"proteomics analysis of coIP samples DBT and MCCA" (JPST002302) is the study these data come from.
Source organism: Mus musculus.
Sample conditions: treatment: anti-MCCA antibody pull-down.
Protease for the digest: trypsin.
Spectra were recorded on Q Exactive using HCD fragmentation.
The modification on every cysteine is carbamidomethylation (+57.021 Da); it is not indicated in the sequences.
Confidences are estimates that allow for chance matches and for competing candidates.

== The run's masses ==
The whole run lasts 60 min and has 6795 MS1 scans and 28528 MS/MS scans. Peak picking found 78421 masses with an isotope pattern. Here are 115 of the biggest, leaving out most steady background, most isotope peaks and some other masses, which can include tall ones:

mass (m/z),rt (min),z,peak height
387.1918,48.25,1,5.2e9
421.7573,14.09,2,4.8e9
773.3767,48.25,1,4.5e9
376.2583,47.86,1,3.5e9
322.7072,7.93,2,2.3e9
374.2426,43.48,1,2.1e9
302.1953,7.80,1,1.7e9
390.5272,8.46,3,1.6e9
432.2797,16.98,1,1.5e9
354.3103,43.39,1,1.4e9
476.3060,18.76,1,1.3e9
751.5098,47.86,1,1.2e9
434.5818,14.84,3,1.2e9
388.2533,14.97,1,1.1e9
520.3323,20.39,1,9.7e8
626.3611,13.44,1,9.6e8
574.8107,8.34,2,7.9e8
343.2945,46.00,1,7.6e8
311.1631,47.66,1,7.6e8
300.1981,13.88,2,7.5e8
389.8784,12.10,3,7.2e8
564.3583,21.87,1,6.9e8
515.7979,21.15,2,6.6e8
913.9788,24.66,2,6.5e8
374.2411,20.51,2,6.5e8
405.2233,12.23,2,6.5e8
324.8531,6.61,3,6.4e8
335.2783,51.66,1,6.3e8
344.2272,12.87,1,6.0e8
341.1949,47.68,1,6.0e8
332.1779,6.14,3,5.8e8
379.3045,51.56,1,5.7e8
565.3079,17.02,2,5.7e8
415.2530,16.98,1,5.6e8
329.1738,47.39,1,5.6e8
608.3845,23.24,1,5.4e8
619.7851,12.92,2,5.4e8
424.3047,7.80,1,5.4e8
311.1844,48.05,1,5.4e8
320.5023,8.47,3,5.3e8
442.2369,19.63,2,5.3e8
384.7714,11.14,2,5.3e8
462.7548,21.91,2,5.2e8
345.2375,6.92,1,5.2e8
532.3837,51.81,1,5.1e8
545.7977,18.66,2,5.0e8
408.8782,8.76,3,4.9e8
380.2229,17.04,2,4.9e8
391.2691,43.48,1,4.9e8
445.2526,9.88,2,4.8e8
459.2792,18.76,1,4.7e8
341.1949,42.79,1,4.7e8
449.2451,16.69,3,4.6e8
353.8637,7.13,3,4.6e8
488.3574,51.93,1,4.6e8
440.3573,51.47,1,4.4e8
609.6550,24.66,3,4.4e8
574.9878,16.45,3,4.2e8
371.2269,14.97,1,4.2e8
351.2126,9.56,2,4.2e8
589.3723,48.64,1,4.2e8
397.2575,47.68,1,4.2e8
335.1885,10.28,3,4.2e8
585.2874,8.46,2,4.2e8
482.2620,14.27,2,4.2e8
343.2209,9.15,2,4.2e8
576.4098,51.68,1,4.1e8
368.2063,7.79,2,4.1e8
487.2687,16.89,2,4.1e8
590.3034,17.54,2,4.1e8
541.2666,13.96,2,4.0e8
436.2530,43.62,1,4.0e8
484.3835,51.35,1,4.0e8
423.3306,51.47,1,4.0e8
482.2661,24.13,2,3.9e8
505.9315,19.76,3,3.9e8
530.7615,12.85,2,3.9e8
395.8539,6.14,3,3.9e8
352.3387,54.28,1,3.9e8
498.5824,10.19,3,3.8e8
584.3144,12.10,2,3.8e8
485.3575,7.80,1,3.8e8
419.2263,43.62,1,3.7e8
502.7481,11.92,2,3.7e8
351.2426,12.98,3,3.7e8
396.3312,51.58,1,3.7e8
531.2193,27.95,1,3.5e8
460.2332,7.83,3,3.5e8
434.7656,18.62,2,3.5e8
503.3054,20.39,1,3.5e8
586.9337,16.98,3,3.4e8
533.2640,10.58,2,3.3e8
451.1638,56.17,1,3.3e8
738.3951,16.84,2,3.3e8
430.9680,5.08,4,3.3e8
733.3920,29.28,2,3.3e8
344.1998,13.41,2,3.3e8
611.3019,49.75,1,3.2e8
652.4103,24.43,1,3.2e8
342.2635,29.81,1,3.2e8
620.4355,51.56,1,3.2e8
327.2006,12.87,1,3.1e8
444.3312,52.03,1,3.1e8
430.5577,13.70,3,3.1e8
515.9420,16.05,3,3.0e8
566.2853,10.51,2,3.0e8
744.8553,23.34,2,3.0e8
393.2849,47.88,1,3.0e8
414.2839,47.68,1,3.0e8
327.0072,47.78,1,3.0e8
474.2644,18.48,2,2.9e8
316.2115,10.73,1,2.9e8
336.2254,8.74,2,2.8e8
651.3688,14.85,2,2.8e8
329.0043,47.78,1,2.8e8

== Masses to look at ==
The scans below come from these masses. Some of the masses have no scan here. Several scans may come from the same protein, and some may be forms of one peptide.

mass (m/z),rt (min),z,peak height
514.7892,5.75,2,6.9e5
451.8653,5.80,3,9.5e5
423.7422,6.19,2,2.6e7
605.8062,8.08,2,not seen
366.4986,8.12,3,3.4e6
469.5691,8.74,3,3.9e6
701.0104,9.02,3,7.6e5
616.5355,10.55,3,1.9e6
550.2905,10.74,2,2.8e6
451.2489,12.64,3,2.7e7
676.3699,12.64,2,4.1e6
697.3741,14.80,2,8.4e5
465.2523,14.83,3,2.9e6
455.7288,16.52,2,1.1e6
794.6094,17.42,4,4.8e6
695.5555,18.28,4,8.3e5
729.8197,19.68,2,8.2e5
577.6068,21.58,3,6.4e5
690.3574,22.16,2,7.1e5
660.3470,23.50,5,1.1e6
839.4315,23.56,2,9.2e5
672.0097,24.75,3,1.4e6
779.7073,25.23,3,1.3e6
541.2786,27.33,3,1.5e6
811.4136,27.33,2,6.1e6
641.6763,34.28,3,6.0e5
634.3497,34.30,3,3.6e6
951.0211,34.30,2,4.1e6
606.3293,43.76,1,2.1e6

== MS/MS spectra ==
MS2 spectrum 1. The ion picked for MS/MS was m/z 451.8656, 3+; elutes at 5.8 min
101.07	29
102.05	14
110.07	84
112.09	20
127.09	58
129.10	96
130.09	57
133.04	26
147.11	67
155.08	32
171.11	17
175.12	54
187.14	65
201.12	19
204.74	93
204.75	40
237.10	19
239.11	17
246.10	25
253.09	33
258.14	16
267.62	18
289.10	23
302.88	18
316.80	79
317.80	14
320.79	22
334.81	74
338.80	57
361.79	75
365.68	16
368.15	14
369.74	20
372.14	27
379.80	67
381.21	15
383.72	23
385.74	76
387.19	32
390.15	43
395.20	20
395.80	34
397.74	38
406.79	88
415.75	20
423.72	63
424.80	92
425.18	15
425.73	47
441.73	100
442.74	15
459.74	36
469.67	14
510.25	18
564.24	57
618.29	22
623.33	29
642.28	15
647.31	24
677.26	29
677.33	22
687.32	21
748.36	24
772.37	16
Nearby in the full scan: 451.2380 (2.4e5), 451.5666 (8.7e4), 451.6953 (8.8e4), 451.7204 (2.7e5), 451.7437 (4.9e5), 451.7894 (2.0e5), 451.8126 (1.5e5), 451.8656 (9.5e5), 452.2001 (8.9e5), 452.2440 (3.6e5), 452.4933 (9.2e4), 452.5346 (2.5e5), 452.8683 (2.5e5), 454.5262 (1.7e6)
Fragment matches:
* 101.07 = imm. Q
* 102.05 = imm. E
* 110.07 = imm. H
* 129.10 = y1-H2O
* 130.09 = y1-NH3
* 133.04 = imm. C(cam)
* 147.11 = y1
* 237.10 = b4-H2O++
* 246.10 = b4++
* 253.09 = b2
* 258.14 = y2-H2O
* 372.14 = b3-H2O
* 390.15 = b3
* 425.18 = int HTAD
* 564.24 = y4
* 677.26 = b6
* 677.33 = y5
Top candidate: DHHTADLCQEK (0.99)
Source protein: Protein-glutamine gamma-glutamyltransferase 2 (Tgm2, P21981)

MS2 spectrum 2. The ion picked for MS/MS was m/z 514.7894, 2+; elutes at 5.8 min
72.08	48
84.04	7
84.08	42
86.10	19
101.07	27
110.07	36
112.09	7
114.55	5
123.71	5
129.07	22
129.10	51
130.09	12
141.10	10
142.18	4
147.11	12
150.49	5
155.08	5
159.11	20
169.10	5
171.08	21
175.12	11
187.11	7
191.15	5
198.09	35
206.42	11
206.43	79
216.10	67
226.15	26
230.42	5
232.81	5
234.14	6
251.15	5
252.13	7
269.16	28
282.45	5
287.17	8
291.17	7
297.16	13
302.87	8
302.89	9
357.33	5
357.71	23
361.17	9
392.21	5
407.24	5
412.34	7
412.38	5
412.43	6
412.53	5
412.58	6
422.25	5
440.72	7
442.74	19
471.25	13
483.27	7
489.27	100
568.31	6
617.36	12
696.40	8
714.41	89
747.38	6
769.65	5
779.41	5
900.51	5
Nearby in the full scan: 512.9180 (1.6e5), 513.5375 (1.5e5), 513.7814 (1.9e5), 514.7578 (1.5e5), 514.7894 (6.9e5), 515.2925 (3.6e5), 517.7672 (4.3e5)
Fragment matches:
* 72.08 = imm. V
* 84.08 = imm. K-NH3
* 101.07 = a2
* 129.07 = b2
* 129.10 = y1-H2O
* 130.09 = y1-NH3
* 147.11 = y1
* 159.11 = int SV-CO
* 169.10 = int SV-H2O
* 187.11 = int SV
* 198.09 = b3-H2O
* 216.10 = b3
* 226.15 = int PK
* 234.14 = y2
* 291.17 = y3
* 297.16 = b4-H2O
* 357.71 = y7++
* 392.21 = y4
* 407.24 = y8++
* 471.25 = y5-H2O
* 489.27 = y5
* 568.31 = int PKPTGS
* 617.36 = y6
* 696.40 = y7-H2O
* 714.41 = y7
* 900.51 = y9
Top candidate: GASVPKPTGSK (0.99)
Source protein: Trinucleotide repeat-containing gene 6B protein (Tnrc6b, Q8BKI2)

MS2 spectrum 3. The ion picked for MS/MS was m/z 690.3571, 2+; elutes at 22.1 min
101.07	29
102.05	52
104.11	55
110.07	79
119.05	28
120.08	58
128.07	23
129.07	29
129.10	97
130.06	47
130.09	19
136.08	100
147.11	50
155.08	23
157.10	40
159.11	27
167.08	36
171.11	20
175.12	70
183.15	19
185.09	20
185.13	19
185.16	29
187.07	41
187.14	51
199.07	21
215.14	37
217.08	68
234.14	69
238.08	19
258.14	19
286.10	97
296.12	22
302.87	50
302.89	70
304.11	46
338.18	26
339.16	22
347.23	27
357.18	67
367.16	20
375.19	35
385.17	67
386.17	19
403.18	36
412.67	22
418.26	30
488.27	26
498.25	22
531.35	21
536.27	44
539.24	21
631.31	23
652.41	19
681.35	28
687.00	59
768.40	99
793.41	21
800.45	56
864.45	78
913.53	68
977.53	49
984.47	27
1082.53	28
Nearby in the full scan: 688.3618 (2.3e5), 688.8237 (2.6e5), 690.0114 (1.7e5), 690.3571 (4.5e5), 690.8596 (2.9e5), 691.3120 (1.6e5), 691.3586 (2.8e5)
Fragment matches:
* 129.10 = y1-H2O
* 130.09 = y1-NH3
* 147.11 = y1
* 199.07 = b2-H2O
* 217.08 = b2
* 234.14 = y2
* 286.10 = b3-H2O
* 304.11 = b3
* 347.23 = y3
* 375.19 = a4
* 385.17 = b4-H2O
* 403.18 = b4
* 418.26 = y4
* 498.25 = b5-H2O
* 531.35 = y5
* 681.35 = parent-H2O++
* 793.41 = y7
* 800.45 = y8-CH4SO
* 864.45 = y8
* 913.53 = y9-CH4SO
* 977.53 = y9
Top candidate: TN(deam)SVIAM(ox)DLAISK (0.99)
Source protein: Nidogen-1 (Nid1, P10493)

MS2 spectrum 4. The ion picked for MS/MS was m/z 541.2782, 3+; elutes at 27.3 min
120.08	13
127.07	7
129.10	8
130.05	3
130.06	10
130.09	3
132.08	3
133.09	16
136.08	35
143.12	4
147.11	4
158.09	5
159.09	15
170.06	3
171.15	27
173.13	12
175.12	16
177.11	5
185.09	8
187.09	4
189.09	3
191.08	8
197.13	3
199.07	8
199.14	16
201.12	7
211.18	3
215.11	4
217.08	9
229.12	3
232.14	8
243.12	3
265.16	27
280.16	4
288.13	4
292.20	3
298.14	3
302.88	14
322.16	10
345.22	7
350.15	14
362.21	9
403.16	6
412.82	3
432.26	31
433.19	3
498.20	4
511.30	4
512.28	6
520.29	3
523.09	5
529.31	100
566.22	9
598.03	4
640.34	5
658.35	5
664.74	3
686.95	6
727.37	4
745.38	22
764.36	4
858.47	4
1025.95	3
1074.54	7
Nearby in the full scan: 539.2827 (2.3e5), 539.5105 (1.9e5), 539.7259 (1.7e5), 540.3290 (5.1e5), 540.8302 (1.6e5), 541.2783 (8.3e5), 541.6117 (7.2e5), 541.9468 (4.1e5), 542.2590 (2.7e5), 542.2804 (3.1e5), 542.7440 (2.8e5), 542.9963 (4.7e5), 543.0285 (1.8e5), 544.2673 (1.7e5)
Fragment matches:
* 136.08 = imm. Y
* 158.09 = y1-NH3
* 159.09 = imm. W
* 171.15 = a2
* 173.13 = int IS-CO
* 175.12 = y1
* 185.09 = int PS
* 189.09 = int TD-CO
* 199.07 = int TD-H2O
* 199.14 = b2
* 201.12 = int IS
* 215.11 = y2-NH3
* 217.08 = int TD
* 229.12 = int DI
* 232.14 = y2
* 265.16 = y5++
* 288.13 = int WT
* 322.16 = int YW-CO
* 345.22 = y3
* 350.15 = int YW
* 362.21 = b3
* 403.16 = int WTD
* 432.26 = y4
* 511.30 = y5-H2O
* 512.28 = y5-NH3
* 529.31 = y5
* 566.22 = int YWTD
* 640.34 = y6-H2O
* 658.35 = y6
* 727.37 = y7-H2O
* 745.38 = y7
* 764.36 = b6
* 858.47 = y8
* 1074.54 = y10
Top candidate: VVYWTDISEPSIGR (0.99)
Source protein: Nidogen-1 (Nid1, P10493)

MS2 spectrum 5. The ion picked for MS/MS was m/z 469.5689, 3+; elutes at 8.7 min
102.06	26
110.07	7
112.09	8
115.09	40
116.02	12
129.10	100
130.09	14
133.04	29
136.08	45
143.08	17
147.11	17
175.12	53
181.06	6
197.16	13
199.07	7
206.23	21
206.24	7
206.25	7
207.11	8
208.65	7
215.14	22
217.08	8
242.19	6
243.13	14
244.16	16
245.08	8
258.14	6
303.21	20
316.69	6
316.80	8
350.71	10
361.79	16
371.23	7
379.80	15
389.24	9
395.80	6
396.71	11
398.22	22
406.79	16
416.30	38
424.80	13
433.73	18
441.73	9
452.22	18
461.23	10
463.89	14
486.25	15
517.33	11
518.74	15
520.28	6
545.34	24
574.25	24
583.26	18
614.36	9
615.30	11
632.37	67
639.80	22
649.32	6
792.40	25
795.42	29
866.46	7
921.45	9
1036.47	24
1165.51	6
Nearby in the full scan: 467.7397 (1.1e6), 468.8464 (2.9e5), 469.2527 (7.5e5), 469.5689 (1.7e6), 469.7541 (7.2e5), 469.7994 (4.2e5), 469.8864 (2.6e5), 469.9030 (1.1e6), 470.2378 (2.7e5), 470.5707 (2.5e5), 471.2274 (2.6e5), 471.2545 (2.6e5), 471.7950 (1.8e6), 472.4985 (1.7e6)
Fragment matches:
* 102.06 = imm. E
* 112.09 = imm. R-NH3
* 133.04 = imm. C(cam)
* 175.12 = y1
* 199.07 = int SE-H2O
* 208.65 = y3++
* 215.14 = int LE-CO
* 217.08 = int SE
* 242.19 = b2
* 243.13 = int LE
* 245.08 = int ED
* 303.21 = y2
* 316.69 = y5++
* 371.23 = b3
* 396.71 = y6++
* 416.30 = y3
* 452.22 = y7-H2O++
* 461.23 = y7++
* 463.89 = parent-NH3+++
* 486.25 = b4
* 518.74 = y8++
* 545.34 = y4
* 574.25 = y9-H2O++
* 583.26 = y9++
* 614.36 = y5-H2O
* 615.30 = b5
* 632.37 = y5
* 639.80 = y10++
* 792.40 = y6
* 921.45 = y7
* 1036.47 = y8
* 1165.51 = y9
Top candidate: KLEDECSELKR (0.99)
Source protein: Myosin-7 (Myh7, Q91Z83)

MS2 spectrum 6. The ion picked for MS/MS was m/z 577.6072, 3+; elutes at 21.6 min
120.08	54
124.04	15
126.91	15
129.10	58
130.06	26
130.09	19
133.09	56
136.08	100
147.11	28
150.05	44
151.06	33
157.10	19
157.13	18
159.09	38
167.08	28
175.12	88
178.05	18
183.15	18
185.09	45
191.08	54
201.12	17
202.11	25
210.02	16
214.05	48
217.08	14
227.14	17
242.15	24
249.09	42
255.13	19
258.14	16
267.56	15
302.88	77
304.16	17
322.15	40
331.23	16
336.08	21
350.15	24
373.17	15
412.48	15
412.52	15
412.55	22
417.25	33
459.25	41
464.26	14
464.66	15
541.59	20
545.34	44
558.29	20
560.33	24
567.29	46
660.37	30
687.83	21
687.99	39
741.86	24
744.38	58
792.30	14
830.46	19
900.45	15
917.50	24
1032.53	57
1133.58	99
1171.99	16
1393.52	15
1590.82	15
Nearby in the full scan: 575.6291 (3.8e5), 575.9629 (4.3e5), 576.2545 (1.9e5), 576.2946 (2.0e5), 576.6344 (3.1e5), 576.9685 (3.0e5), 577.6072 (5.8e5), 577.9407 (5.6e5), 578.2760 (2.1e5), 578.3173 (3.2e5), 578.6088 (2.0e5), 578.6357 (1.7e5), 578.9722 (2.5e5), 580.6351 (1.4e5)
Fragment matches:
* 136.08 = imm. Y
* 159.09 = imm. W
* 175.12 = y1
* 185.09 = b2-CH4SO
* 249.09 = b2
* 258.14 = int SGL
* 304.16 = y2
* 373.17 = int DSGL
* 417.25 = y3
* 459.25 = y8++
* 545.34 = y4
* 558.29 = y10-H2O++
* 567.29 = y10++
* 660.37 = y5
* 741.86 = y12++
* 830.46 = y7
* 917.50 = y8
* 1032.53 = y9
* 1133.58 = y10
Top candidate: TM(ox)YWTDSGLDKIER (0.99)
Source protein: Nidogen-2 (Nid2, O88322)

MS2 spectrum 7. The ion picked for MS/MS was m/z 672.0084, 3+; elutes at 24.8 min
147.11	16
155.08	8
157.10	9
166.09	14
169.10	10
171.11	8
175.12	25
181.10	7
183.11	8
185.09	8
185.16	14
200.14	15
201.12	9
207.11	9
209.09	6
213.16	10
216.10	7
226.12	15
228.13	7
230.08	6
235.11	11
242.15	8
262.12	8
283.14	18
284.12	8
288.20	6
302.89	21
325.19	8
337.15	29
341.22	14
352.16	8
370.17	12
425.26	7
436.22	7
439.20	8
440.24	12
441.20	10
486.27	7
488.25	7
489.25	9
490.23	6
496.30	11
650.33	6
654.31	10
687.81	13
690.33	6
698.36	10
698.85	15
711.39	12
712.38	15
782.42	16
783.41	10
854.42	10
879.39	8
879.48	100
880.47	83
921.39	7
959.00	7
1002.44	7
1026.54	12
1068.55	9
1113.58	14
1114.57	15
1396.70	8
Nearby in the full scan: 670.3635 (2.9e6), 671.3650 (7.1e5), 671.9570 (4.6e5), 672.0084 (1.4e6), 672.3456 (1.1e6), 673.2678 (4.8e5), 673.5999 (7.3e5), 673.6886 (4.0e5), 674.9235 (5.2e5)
Fragment matches:
* 157.10 = b2
* 175.12 = y1
* 284.12 = int PGQ(deam)
* 288.20 = y2
* 425.26 = y3
* 440.24 = y8++
* 496.30 = y4
* 650.33 = y12++
* 690.33 = y13-NH3++
* 698.85 = y13++
* 711.39 = y6
* 782.42 = y7
* 879.48 = y8
* 1026.54 = y9
* 1113.58 = y10
* 1114.57 = y10 iso1
* 1396.70 = y13
Top candidate: VGLNFSPGQ(deam)SFPASQAHLR (0.40); or another sequence or form (0.60)
Source protein: Alpha-2-macroglobulin (A2M, Q7SIH1, Bos taurus), a common contaminant, if the peptide is right

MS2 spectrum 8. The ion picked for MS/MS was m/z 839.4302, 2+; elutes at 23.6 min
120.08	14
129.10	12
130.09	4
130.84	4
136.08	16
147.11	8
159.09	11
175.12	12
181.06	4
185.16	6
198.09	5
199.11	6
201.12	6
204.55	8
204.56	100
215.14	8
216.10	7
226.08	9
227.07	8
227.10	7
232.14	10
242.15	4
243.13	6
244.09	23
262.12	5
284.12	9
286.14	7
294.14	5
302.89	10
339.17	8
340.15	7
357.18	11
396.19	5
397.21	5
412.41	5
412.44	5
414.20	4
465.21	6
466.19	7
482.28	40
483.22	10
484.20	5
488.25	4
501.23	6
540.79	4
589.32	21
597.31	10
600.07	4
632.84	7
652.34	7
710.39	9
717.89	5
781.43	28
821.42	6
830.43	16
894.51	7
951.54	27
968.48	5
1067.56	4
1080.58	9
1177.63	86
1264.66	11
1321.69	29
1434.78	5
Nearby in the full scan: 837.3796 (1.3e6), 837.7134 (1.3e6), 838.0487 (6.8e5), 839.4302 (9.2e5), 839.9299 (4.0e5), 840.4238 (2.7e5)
Fragment matches:
* 175.12 = y1
* 199.11 = int PE-CO
* 216.10 = a2
* 226.08 = b2-H2O
* 227.07 = b2-NH3
* 227.10 = int PE
* 232.14 = y2
* 242.15 = int GIA
* 244.09 = b2
* 284.12 = int PEG
* 286.14 = int DLG
* 339.17 = b3-H2O
* 340.15 = b3-NH3
* 357.18 = b3
* 396.19 = b4-H2O
* 397.21 = int PEGI
* 414.20 = b4
* 482.28 = y4
* 483.22 = b5-H2O
* 484.20 = b5-NH3
* 501.23 = b5
* 540.79 = y10++
* 589.32 = y11++
* 597.31 = y5
* 632.84 = y12++
* 652.34 = y13-H2O++
* 710.39 = y6
* 717.89 = y14++
* 781.43 = y7
* 830.43 = parent-H2O++
* 894.51 = y8
* 951.54 = y9
* 968.48 = b10
* 1080.58 = y10
* 1177.63 = y11
* 1264.66 = y12
* 1321.69 = y13
* 1434.78 = y14
Top candidate: QDLGSPEGIALDHLGR (0.99)
Source protein: Nidogen-1 (Nid1, P10493)

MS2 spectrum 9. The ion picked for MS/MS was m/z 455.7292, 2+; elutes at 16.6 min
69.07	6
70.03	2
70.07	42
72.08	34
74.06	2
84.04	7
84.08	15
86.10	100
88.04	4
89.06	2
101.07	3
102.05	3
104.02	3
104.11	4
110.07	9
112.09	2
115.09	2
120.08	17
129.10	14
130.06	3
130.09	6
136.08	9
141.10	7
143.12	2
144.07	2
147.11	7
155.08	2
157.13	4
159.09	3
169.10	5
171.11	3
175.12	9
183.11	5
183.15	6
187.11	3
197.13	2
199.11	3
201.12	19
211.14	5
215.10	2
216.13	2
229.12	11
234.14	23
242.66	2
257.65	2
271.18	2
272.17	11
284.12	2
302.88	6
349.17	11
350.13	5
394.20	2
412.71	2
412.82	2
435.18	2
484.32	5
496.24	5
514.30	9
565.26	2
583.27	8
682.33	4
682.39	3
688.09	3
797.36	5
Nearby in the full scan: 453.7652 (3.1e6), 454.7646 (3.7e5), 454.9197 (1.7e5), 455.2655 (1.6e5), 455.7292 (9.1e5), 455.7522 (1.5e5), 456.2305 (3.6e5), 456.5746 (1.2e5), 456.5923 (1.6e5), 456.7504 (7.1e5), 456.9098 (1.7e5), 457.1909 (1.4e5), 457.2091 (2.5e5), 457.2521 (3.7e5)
Fragment matches:
* 72.08 = imm. V
* 84.08 = imm. K-NH3
* 86.10 = imm. L/I
* 88.04 = imm. D
* 120.08 = imm. F
* 129.10 = y1-H2O
* 130.09 = y1-NH3
* 147.11 = y1
* 169.10 = int VS-H2O
* 187.11 = int VS
* 201.12 = a2
* 215.10 = int DV
* 216.13 = y2-H2O
* 229.12 = b2
* 234.14 = y2
* 349.17 = y3
* 350.13 = int SFN(deam)
* 496.24 = y4
* 565.26 = y5-H2O
* 583.27 = y5
* 682.33 = y6
* 797.36 = y7
Top candidate: IDVSFN(deam)SK (0.99)
Source protein: Nidogen-2 (Nid2, O88322)

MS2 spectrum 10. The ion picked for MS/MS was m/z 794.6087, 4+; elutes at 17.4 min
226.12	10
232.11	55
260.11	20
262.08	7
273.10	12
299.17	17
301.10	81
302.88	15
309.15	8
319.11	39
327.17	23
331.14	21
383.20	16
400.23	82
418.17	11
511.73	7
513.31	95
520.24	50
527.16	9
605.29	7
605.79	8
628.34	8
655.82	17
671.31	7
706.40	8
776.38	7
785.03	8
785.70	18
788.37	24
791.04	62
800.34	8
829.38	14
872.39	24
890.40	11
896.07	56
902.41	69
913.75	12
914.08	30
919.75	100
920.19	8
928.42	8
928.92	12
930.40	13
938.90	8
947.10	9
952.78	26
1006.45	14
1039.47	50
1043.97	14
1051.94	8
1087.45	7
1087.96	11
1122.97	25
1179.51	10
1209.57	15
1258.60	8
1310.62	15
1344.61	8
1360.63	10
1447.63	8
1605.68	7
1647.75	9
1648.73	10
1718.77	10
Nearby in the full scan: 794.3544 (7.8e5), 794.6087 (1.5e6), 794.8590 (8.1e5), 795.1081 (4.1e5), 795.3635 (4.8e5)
Fragment matches:
* 226.12 = int PQ
* 232.11 = int CV-CO
* 260.11 = int CV
* 262.08 = int TC
* 301.10 = b3-H2O
* 319.11 = b3
* 331.14 = int CVA
* 383.20 = y3-NH3
* 400.23 = y3
* 418.17 = b4
* 511.73 = y8-NH3++
* 513.31 = y4
* 520.24 = y8++
* 527.16 = int HNCD
* 605.29 = y10++
* 605.79 = y10++ iso1
* 628.34 = y5
* 655.82 = y11++
* 788.37 = y6
* 791.04 = y19+++
* 829.38 = y20+++
* 872.39 = y21+++
* 896.07 = y22+++
* 902.41 = y7
* 919.75 = y23+++
* 938.90 = y15++
* 952.78 = y24+++
* 1039.47 = y8
* 1043.97 = y17++
* 1209.57 = y10
* 1310.62 = y11
Top candidate: GTCVAAEDQRPINYCETGLHNCDIPQR via the M+1 peak (0.90)
Source protein: Nidogen-1 (Nid1, P10493)

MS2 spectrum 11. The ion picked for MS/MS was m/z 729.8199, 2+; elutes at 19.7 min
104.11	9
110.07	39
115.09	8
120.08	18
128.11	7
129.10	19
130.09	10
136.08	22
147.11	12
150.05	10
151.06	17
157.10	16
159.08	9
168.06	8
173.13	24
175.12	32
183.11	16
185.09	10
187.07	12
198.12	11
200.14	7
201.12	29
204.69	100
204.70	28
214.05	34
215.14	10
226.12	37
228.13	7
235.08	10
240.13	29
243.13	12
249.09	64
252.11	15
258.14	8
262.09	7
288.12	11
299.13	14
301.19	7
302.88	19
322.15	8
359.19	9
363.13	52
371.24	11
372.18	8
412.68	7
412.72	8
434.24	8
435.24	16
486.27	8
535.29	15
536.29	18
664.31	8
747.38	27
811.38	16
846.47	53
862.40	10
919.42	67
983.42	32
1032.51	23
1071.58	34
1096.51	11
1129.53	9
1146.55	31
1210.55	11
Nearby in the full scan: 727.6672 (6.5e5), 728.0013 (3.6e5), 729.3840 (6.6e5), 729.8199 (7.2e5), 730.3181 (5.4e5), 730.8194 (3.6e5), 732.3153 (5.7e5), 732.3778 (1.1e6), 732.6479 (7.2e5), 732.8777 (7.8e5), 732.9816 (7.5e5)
Fragment matches:
* 120.08 = imm. F
* 175.12 = y1
* 185.09 = b2-CH4SO
* 249.09 = b2
* 299.13 = b3-CH4SO
* 322.15 = y2
* 363.13 = b3
* 371.24 = y3-CH4SO
* 435.24 = y3
* 486.27 = y4-CH4SO
* 664.31 = y5
* 747.38 = y6-CH4SO
* 811.38 = y6
* 862.40 = y7-CH4SO
* 919.42 = y8-CH4SO
* 983.42 = y8
* 1032.51 = y9-CH4SO
* 1096.51 = y9
* 1146.55 = y10-CH4SO
* 1210.55 = y10
Top candidate: TM(ox)NLGDFNDIM(ox)R (0.99)
Source protein: Trinucleotide repeat-containing gene 6B protein (Tnrc6b, Q8BKI2)
Further peaks fit a co-eluting peptide: VTGEPQPTITWTK/2 at m/z 729.39, with y1 147.11, b2 201.12, b3 258.14, y3 434.24, y4 535.29, y7 846.47, y9 1071.58

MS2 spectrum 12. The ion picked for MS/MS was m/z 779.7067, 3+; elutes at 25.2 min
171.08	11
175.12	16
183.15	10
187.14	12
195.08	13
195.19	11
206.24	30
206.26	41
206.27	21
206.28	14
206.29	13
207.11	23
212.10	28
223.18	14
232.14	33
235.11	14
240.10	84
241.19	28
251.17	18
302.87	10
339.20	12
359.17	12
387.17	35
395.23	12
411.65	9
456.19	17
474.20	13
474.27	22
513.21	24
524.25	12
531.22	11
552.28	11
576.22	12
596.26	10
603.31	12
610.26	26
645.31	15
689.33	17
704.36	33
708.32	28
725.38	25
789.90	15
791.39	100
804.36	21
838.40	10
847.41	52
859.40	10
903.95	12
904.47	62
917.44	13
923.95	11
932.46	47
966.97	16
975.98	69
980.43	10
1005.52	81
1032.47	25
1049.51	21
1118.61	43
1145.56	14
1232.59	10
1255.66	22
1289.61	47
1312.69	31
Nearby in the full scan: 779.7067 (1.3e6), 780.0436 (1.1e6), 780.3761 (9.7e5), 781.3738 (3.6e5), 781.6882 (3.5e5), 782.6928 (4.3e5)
Fragment matches:
* 175.12 = y1
* 207.11 = int FS-CO
* 212.10 = a2
* 232.14 = y2
* 235.11 = int FS
* 240.10 = b2
* 359.17 = a3
* 387.17 = b3
* 456.19 = b4-H2O
* 474.20 = b4
* 474.27 = y4
* 531.22 = b5
* 603.31 = y5
* 610.26 = b11++
* 704.36 = y6
* 708.32 = b13-H2O++
* 725.38 = y13++
* 789.90 = y14++
* 791.39 = y7
* 838.40 = y15-H2O++
* 847.41 = y15++
* 859.40 = b16-NH3++
* 903.95 = y16++
* 904.47 = y8
* 923.95 = y17-NH3++
* 932.46 = y17++
* 966.97 = y18-H2O++
* 975.98 = y18++
* 1005.52 = y9
* 1049.51 = y19++
* 1118.61 = y10
* 1255.66 = y11
* 1312.69 = y12
Top candidate: (pyro)-QQFSGIDEHGHLTISTELEGR (0.99)
Source protein: Nidogen-1 (Nid1, P10493)

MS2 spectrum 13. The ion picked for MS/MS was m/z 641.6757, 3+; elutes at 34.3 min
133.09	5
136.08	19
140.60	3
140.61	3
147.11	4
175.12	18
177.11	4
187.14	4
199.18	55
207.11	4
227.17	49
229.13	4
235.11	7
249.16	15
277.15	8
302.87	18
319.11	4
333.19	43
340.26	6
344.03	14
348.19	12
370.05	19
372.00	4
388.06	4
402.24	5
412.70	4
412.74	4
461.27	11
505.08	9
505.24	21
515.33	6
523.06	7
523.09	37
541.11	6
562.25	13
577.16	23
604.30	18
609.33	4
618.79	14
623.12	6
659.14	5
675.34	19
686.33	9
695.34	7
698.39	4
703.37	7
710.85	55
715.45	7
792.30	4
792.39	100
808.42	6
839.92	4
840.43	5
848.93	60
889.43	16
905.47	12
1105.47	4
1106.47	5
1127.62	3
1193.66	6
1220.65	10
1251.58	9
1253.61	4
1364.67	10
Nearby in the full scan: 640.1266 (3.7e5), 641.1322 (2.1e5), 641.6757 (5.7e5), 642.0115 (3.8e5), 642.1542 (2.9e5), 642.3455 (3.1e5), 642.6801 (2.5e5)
Fragment matches:
* 136.08 = imm. Y
* 175.12 = y1
* 199.18 = a2
* 207.11 = int YA-CO
* 227.17 = b2
* 229.13 = y2-NH3
* 235.11 = int YA
* 249.16 = int IY-CO
* 277.15 = int IY
* 333.19 = y3
* 340.26 = b3
* 348.19 = int IYA
* 461.27 = int LIYA
* 505.24 = y5
* 562.25 = y11++
* 604.30 = y6
* 618.79 = y12++
* 675.34 = y13++
* 703.37 = y7
* 710.85 = y14++
* 792.39 = y15++
* 839.92 = y16-H2O++
* 840.43 = y16-H2O++ iso1
* 848.93 = y16++
* 889.43 = y9
* 905.47 = y17++
* 1106.47 = y11-NH3
* 1220.65 = b11
Top candidate: LLIYAILPDGEVVGDSAR + a sodium ion in place of a proton (+21.982 Da) (site open) (0.90)
Source protein: Alpha-2-macroglobulin (A2M, Q7SIH1, Bos taurus), a common contaminant

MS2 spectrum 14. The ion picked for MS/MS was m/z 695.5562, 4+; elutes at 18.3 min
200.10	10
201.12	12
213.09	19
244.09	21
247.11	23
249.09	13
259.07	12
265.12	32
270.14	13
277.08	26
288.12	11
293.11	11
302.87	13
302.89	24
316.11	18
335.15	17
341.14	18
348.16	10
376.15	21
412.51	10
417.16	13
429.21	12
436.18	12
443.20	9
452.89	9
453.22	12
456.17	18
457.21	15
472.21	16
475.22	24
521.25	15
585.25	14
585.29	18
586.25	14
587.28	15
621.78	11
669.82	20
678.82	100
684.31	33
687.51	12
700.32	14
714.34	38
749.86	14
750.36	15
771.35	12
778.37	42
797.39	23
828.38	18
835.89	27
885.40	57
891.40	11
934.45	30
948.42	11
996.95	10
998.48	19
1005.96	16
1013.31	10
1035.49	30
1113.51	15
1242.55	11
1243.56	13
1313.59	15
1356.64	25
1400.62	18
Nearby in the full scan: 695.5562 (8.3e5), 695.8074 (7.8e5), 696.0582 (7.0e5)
Fragment matches:
* 200.10 = int GAA
* 201.12 = int TV
* 213.09 = int PD
* 244.09 = int DQ
* 249.09 = int M(ox)E-CO
* 259.07 = int M(ox)E-H2O
* 265.12 = a2
* 277.08 = int M(ox)E
* 293.11 = b2
* 341.14 = int PDQ
* 348.16 = int TVM(ox)
* 376.15 = b3-H2O
* 452.89 = y10+++
* 453.22 = y10+++ iso1
* 456.17 = int PDQD
* 475.22 = b4-H2O
* 521.25 = y3
* 621.78 = y9-NH3++
* 669.82 = y10-H2O++
* 678.82 = y10++
* 684.31 = y4
* 714.34 = y11++
* 749.86 = y12++
* 750.36 = y12++ iso1
* 778.37 = y13++
* 797.39 = y5
* 835.89 = y14++
* 891.40 = y15-NH3++
* 934.45 = y6
* 948.42 = y16-H2O++
* 996.95 = y17-H2O++
* 1005.96 = y17++
* 1035.49 = y7
* 1356.64 = y10
Top candidate: EYTVM(ox)EPDQDGAAPSHTHIYQW(diox)R (0.85); or another sequence or form (0.15)
Source protein: Nidogen-1 (Nid1, P10493)

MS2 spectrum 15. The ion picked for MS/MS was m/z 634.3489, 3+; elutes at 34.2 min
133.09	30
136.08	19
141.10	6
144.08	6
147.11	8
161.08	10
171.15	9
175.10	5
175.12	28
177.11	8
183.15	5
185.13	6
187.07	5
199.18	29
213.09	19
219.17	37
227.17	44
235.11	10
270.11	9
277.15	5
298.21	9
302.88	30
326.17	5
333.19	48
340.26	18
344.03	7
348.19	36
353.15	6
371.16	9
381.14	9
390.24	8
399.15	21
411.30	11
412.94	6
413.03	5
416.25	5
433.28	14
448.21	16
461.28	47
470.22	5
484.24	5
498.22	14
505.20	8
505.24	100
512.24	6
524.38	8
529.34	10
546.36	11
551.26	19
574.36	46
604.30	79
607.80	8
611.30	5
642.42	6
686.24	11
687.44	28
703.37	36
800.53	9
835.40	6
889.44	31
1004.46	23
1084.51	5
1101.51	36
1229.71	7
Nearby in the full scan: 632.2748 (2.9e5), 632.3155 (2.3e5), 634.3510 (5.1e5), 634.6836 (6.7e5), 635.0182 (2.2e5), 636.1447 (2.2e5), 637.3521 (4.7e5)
Relative to scan 13, the neutral mass is about 21.98 Da lighter. Shared peaks include that scan's b2, b3, y1, y3, y5, y6, y7 and y9. Moved by the same mass, divided by the ion's charge: that scan's y11++ to 551.26, y12++ to 607.80.
Fragment matches:
* 136.08 = imm. Y
* 175.12 = y1
* 185.13 = int AI
* 187.07 = int GE
* 199.18 = a2
* 213.09 = int PD
* 227.17 = b2
* 235.11 = int YA
* 270.11 = int PDG
* 277.15 = int IY
* 298.21 = int AIL
* 326.17 = int LPD
* 333.19 = y3
* 340.26 = b3
* 348.19 = int IYA
* 390.24 = int LIY
* 399.15 = int PDGE
* 448.21 = y4
* 461.28 = int LIYA
* 498.22 = int PDGEV
* 505.24 = y5
* 546.36 = a5
* 551.26 = y11++
* 574.36 = b5
* 604.30 = y6
* 607.80 = y12++
* 687.44 = b6
* 703.37 = y7
* 800.53 = b7
* 889.44 = y9
* 1004.46 = y10
* 1101.51 = y11
Top candidate: LLIYAILPDGEVVGDSAR (0.99)
Source protein: Alpha-2-macroglobulin (A2M, Q7SIH1, Bos taurus), a common contaminant

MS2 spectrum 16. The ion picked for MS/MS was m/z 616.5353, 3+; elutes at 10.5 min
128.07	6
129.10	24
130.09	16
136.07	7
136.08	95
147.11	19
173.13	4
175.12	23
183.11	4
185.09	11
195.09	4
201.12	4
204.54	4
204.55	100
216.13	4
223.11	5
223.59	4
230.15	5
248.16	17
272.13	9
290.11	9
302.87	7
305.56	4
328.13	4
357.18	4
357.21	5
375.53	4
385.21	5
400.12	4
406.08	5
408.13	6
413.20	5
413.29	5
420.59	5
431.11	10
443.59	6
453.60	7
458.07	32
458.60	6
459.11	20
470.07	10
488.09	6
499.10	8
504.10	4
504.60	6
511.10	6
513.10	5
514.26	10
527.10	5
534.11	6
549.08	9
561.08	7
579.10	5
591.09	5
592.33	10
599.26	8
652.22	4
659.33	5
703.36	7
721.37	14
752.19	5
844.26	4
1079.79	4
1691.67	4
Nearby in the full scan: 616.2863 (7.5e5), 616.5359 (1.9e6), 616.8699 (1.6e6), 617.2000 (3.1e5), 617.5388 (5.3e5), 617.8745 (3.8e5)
Fragment matches: no ion series assigned
Top candidate: no peptide assigned

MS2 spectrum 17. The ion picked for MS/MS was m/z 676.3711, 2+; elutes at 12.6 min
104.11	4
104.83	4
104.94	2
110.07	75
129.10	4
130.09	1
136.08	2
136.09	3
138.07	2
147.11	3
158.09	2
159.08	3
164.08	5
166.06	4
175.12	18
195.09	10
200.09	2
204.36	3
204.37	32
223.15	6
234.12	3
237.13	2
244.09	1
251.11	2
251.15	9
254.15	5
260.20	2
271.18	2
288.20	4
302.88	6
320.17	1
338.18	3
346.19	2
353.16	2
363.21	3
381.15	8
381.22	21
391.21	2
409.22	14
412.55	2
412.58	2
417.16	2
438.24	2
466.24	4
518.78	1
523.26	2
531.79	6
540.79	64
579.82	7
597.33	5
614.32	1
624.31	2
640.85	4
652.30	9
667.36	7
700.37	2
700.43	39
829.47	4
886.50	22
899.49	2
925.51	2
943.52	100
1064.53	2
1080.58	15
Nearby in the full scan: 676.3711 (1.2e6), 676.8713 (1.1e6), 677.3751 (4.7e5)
Fragment matches:
* 110.07 = imm. H
* 158.09 = y1-NH3
* 159.08 = b2
* 175.12 = y1
* 195.09 = int HG
* 223.15 = int LH-CO
* 244.09 = int GGE
* 251.15 = int LH
* 254.15 = b3-H2O
* 271.18 = y2-NH3
* 288.20 = y2
* 320.17 = int SLH-H2O
* 338.18 = int SLH
* 381.15 = int HGGE
* 381.22 = a4
* 391.21 = b4-H2O
* 409.22 = b4
* 438.24 = a5
* 466.24 = b5
* 523.26 = b6
* 531.79 = y10-H2O++
* 540.79 = y10++
* 597.33 = y11++
* 624.31 = a7
* 640.85 = y12++
* 652.30 = b7
* 667.36 = parent-H2O++
* 700.43 = y6
* 829.47 = y7
* 886.50 = y8
* 925.51 = y9-H2O
* 943.52 = y9
* 1064.53 = b11
* 1080.58 = y10
Top candidate: ASLHGGEPTTIIR (0.99)
Source protein: Nidogen-1 (Nid1, P10493)

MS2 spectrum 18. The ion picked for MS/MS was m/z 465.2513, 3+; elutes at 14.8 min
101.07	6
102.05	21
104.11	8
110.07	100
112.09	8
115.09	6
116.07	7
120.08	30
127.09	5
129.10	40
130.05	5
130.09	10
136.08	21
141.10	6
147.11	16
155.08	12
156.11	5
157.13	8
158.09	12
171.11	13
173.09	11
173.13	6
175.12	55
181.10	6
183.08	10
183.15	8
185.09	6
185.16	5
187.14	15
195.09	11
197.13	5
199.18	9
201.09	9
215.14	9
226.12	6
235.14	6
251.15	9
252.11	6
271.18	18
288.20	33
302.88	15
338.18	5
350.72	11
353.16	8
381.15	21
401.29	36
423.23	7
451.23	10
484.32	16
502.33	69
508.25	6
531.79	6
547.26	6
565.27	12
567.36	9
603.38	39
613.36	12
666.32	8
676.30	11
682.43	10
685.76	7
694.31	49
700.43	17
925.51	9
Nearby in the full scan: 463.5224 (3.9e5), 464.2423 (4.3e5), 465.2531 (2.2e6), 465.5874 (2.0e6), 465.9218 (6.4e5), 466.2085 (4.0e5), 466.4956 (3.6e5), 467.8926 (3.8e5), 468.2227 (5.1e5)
Against scan 17, the neutral mass is about 42.00 Da heavier. Shared peaks include that scan's y1, y2 and y6. Shifted by that mass: scan 17's b2 to 201.09, b4 to 451.23, b5 to 508.25, b6 to 565.27, b7 to 694.31.
Fragment matches:
* 102.05 = imm. E
* 110.07 = imm. H
* 112.09 = imm. R-NH3
* 158.09 = y1-NH3
* 173.09 = a2
* 175.12 = y1
* 183.08 = b2-H2O
* 187.14 = int TI-CO
* 195.09 = int HG
* 197.13 = int TI-H2O
* 201.09 = b2
* 215.14 = int TI
* 226.12 = b4++
* 251.15 = int LH
* 252.11 = int HGG
* 271.18 = y2-NH3
* 288.20 = y2
* 338.18 = int SLH
* 350.72 = y6++
* 381.15 = int HGGE
* 401.29 = y3
* 423.23 = a4
* 451.23 = b4
* 484.32 = y4-H2O
* 502.33 = y4
* 508.25 = b5
* 531.79 = y10-H2O++
* 547.26 = b6-H2O
* 565.27 = b6
* 603.38 = y5
* 666.32 = a7
* 676.30 = b7-H2O
* 682.43 = y6-H2O
* 694.31 = b7
* 700.43 = y6
* 925.51 = y9-H2O
Top candidate: (ac)-ASLHGGEPTTIIR (0.90)
Source protein: Nidogen-1 (Nid1, P10493)

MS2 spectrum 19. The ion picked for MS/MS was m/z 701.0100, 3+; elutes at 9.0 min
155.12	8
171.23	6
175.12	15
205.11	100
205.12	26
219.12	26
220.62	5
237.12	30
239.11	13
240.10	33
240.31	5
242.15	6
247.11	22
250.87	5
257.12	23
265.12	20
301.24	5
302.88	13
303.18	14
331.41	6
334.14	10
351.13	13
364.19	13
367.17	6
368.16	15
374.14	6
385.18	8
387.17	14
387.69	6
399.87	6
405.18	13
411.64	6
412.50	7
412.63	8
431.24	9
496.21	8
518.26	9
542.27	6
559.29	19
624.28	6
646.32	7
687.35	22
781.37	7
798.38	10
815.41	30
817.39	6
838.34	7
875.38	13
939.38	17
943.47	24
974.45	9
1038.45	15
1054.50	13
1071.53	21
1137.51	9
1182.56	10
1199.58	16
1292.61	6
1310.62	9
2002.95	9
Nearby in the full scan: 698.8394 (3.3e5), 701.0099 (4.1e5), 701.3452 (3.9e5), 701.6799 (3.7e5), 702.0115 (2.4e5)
Fragment matches:
* 175.12 = y1
* 219.12 = a2
* 247.11 = b2
* 303.18 = y2
* 334.14 = b3
* 385.18 = int QQQ
* 387.17 = b4-H2O
* 405.18 = b4
* 431.24 = y3
* 518.26 = b5
* 542.27 = y4-NH3
* 559.29 = y4
* 646.32 = b6
* 687.35 = y5
* 798.38 = y6-NH3
* 815.41 = y6
* 943.47 = y7
* 1054.50 = y8-NH3
* 1071.53 = y8
* 1182.56 = y9-NH3
* 1199.58 = y9
* 1310.62 = y10-NH3
Top candidate: M(ox)VSALQQQQQQQQQQQR (0.99)
Source protein: Trinucleotide repeat-containing gene 6B protein (Tnrc6b, Q8BKI2)

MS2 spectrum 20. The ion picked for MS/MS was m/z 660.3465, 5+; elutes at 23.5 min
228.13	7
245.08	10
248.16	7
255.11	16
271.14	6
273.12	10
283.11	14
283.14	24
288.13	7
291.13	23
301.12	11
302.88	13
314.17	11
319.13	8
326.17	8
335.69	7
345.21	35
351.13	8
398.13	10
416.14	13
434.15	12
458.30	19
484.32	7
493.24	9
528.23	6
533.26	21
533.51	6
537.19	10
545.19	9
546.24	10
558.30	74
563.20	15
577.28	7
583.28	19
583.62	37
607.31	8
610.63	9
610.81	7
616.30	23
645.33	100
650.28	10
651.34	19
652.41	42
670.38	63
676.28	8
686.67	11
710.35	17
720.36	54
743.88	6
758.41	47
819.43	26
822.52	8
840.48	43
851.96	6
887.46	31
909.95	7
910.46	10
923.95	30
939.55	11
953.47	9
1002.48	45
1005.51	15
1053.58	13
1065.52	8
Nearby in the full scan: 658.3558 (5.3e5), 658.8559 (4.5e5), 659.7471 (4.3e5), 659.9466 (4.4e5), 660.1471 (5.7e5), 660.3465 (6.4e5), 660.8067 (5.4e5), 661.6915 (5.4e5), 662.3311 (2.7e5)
Fragment matches:
* 248.16 = y2
* 271.14 = int NVG
* 283.14 = int PNA
* 326.17 = int LPD
* 335.69 = y6++
* 345.21 = y3
* 458.30 = y4
* 528.23 = b5-H2O
* 546.24 = b5
* 583.28 = b16+++
* 583.62 = b16+++ iso1
* 616.30 = b17+++
* 670.38 = y6
* 686.67 = b19+++
* 710.35 = b20+++
* 743.88 = b14++
* 840.48 = y8
* 923.95 = b17++
* 939.55 = y9
* 1053.58 = y10
Top candidate: HSPSHPVGPKPHLDNM(ox)VPNALNVGLPDLPTK via the M+3 peak (0.55); or HSPSHPVGPKPHLDNM(ox)VPN(deam)ALNVGLPDLPTK via the M+2 peak (0.25); or another sequence or form (0.20)
Either deamidation, or the instrument picked a heavier isotope.
Source protein: Trinucleotide repeat-containing gene 6B protein (Tnrc6b, Q8BKI2)

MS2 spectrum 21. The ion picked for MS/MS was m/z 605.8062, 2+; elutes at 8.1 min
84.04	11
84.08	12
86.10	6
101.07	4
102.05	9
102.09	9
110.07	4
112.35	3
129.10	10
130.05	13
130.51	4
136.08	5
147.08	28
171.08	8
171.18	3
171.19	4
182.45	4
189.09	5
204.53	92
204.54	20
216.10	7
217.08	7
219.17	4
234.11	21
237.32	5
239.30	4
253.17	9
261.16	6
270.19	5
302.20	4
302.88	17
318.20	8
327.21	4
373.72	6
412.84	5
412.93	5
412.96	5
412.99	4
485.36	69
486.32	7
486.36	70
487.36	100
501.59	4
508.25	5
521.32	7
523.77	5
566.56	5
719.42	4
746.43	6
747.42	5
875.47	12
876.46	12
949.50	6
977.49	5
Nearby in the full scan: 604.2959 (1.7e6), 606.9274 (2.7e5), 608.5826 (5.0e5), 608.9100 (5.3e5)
Fragment matches:
* 84.04 = imm. E-H2O
* 86.10 = imm. L/I
* 101.07 = imm. Q
* 102.05 = imm. E
* 130.05 = y1-NH3
* 147.08 = y1
* 216.10 = y2-H2O
* 217.08 = y2-NH3
* 234.11 = y2
* 253.17 = b2-NH3
* 261.16 = b5++
* 270.19 = b2
* 327.21 = b3
* 521.32 = b5
* 523.77 = b10-H2O++
* 719.42 = a7
* 747.42 = b7
* 876.46 = b8
* 949.50 = a9
* 977.49 = b9
Top candidate: LRGPPPQ(deam)ETSQ (0.65); or another sequence or form (0.35)
Source protein: Isoform 2 of Myosin-11 (Myh11, O08638-2), if the peptide is right

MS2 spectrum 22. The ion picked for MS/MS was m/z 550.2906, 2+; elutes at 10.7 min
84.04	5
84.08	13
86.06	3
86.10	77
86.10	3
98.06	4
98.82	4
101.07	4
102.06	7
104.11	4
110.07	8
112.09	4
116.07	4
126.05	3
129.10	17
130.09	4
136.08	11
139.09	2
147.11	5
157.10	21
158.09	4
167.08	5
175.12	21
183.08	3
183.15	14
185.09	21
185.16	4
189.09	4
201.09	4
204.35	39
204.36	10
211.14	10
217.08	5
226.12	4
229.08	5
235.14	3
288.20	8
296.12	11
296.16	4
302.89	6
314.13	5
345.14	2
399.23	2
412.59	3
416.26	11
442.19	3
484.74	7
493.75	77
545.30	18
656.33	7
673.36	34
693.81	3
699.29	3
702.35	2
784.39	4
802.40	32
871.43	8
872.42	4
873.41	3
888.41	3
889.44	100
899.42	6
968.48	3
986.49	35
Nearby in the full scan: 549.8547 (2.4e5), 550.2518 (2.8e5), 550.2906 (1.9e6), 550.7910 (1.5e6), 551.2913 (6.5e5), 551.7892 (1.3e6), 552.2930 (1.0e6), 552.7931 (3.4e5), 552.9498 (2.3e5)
Fragment matches:
* 84.04 = imm. E-H2O
* 86.10 = imm. L/I
* 101.07 = imm. Q
* 102.06 = imm. E
* 112.09 = imm. R-NH3
* 157.10 = int PS-CO
* 158.09 = y1-NH3
* 167.08 = int PS-H2O
* 175.12 = y1
* 183.15 = a2
* 185.09 = int PS
* 189.09 = int SE-CO
* 211.14 = b2
* 217.08 = int SE
* 288.20 = y2
* 296.12 = int PSE-H2O
* 314.13 = int PSE
* 345.14 = int SEQ
* 399.23 = y3-NH3
* 416.26 = y3
* 442.19 = int PSEQ
* 484.74 = y8-H2O++
* 493.75 = y8++
* 545.30 = y4
* 656.33 = y5-NH3
* 673.36 = y5
* 699.29 = int PSEQEQ
* 784.39 = y6-H2O
* 802.40 = y6
* 871.43 = y7-H2O
* 872.42 = y7-NH3
* 889.44 = y7
* 968.48 = y8-H2O
* 986.49 = y8
Top candidate: IPSEQEQLR (0.99)
Source protein: Regulator of nonsense transcripts 1 (Upf1, Q9EPU0)

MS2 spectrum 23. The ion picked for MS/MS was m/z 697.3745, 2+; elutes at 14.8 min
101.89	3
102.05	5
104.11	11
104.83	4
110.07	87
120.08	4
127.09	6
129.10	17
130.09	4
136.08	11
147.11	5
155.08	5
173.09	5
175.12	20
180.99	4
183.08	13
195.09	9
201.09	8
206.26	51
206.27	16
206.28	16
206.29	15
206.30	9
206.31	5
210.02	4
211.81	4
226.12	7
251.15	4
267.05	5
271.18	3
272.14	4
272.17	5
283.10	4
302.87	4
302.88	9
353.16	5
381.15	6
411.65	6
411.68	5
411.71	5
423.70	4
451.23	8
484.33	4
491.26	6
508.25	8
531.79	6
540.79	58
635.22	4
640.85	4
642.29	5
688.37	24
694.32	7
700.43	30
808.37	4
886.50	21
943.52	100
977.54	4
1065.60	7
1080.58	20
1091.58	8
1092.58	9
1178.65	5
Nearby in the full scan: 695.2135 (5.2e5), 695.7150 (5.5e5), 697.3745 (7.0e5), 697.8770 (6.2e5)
The same neutral mass as scan 18, in a different charge state and at about the same time. Shared peaks include scan 18's b2, b4, b5, b7, y1 and y6.
Fragment matches:
* 102.05 = imm. E
* 110.07 = imm. H
* 173.09 = a2
* 175.12 = y1
* 183.08 = b2-H2O
* 195.09 = int HG
* 201.09 = b2
* 251.15 = int LH
* 271.18 = y2-NH3
* 381.15 = int HGGE
* 451.23 = b4
* 484.33 = y4-H2O
* 508.25 = b5
* 531.79 = y10-H2O++
* 540.79 = y10++
* 640.85 = y12++
* 688.37 = parent-H2O++
* 694.32 = b7
* 700.43 = y6
* 886.50 = y8
* 943.52 = y9
* 1080.58 = y10
Top candidate: (ac)-ASLHGGEPTTIIR (0.80); or another sequence or form (0.20)
Source protein: Nidogen-1 (Nid1, P10493), if the peptide is right

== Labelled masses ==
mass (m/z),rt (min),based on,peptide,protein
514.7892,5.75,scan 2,GASVPKPTGSK,Tnrc6b
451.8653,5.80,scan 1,DHHTADLCQEK,Tgm2
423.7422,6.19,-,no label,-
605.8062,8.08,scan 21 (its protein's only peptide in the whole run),LRGPPPQ(deam)ETSQ (uncertain),"Myh11, if the peptide is right (rests on one peptide)"
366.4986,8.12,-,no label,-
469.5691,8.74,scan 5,KLEDECSELKR,Myh7
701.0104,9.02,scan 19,M(ox)VSALQQQQQQQQQQQR,Tnrc6b
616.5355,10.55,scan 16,no label,-
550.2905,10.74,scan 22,IPSEQEQLR,Upf1
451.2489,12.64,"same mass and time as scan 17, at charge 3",ASLHGGEPTTIIR,Nid1
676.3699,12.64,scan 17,ASLHGGEPTTIIR,Nid1
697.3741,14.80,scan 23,(ac)-ASLHGGEPTTIIR (uncertain),"Nid1, if the peptide is right"
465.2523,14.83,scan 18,(ac)-ASLHGGEPTTIIR,Nid1
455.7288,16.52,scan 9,IDVSFN(deam)SK,Nid2
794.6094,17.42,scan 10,GTCVAAEDQRPINYCETGLHNCDIPQR via the M+1 peak,Nid1
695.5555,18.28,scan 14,EYTVM(ox)EPDQDGAAPSHTHIYQW(diox)R,Nid1
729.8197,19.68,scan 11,TM(ox)NLGDFNDIM(ox)R,Tnrc6b
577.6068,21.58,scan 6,TM(ox)YWTDSGLDKIER,Nid2
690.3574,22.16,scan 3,TN(deam)SVIAM(ox)DLAISK,Nid1
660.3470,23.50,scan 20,HSPSHPVGPKPHLDNM(ox)VPNALNVGLPDLPTK via the M+3 peak (uncertain),Tnrc6b
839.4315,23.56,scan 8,QDLGSPEGIALDHLGR,Nid1
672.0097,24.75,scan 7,VGLNFSPGQ(deam)SFPASQAHLR (only a guess),"A2M of Bos taurus, a contaminant, if the peptide is right"
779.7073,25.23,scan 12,(pyro)-QQFSGIDEHGHLTISTELEGR,Nid1
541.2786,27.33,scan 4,VVYWTDISEPSIGR,Nid1
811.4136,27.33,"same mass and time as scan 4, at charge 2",VVYWTDISEPSIGR,Nid1
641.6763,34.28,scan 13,"LLIYAILPDGEVVGDSAR and a sodium ion in place of a proton (+21.982 Da), position not fixed by the fragments","A2M of Bos taurus, a contaminant"
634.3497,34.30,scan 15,LLIYAILPDGEVVGDSAR,"A2M of Bos taurus, a contaminant"
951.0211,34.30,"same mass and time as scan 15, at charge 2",LLIYAILPDGEVVGDSAR,"A2M of Bos taurus, a contaminant"
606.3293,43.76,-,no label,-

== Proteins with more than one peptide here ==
- Scans 2, 11, 19 and 20: 4 peptides of Trinucleotide repeat-containing gene 6B protein (Tnrc6b, Q8BKI2). These scans cover residues 496-506, 1131-1142, 1290-1306 and 1312-1342 of its 1810 residues.
- Scans 3, 4, 8, 10, 12, 14, 17 and 18: 7 peptides of Nidogen-1 (Nid1, P10493). These scans cover residues 533-553, 586-608, 746-772, 989-1031 and 1168-1180 of its 1245 residues. Scan 23 may belong here too.
- Scans 6 and 9: 2 peptides of Nidogen-2 (Nid2, O88322). These scans cover residues 342-349 and 1227-1240 of its 1403 residues.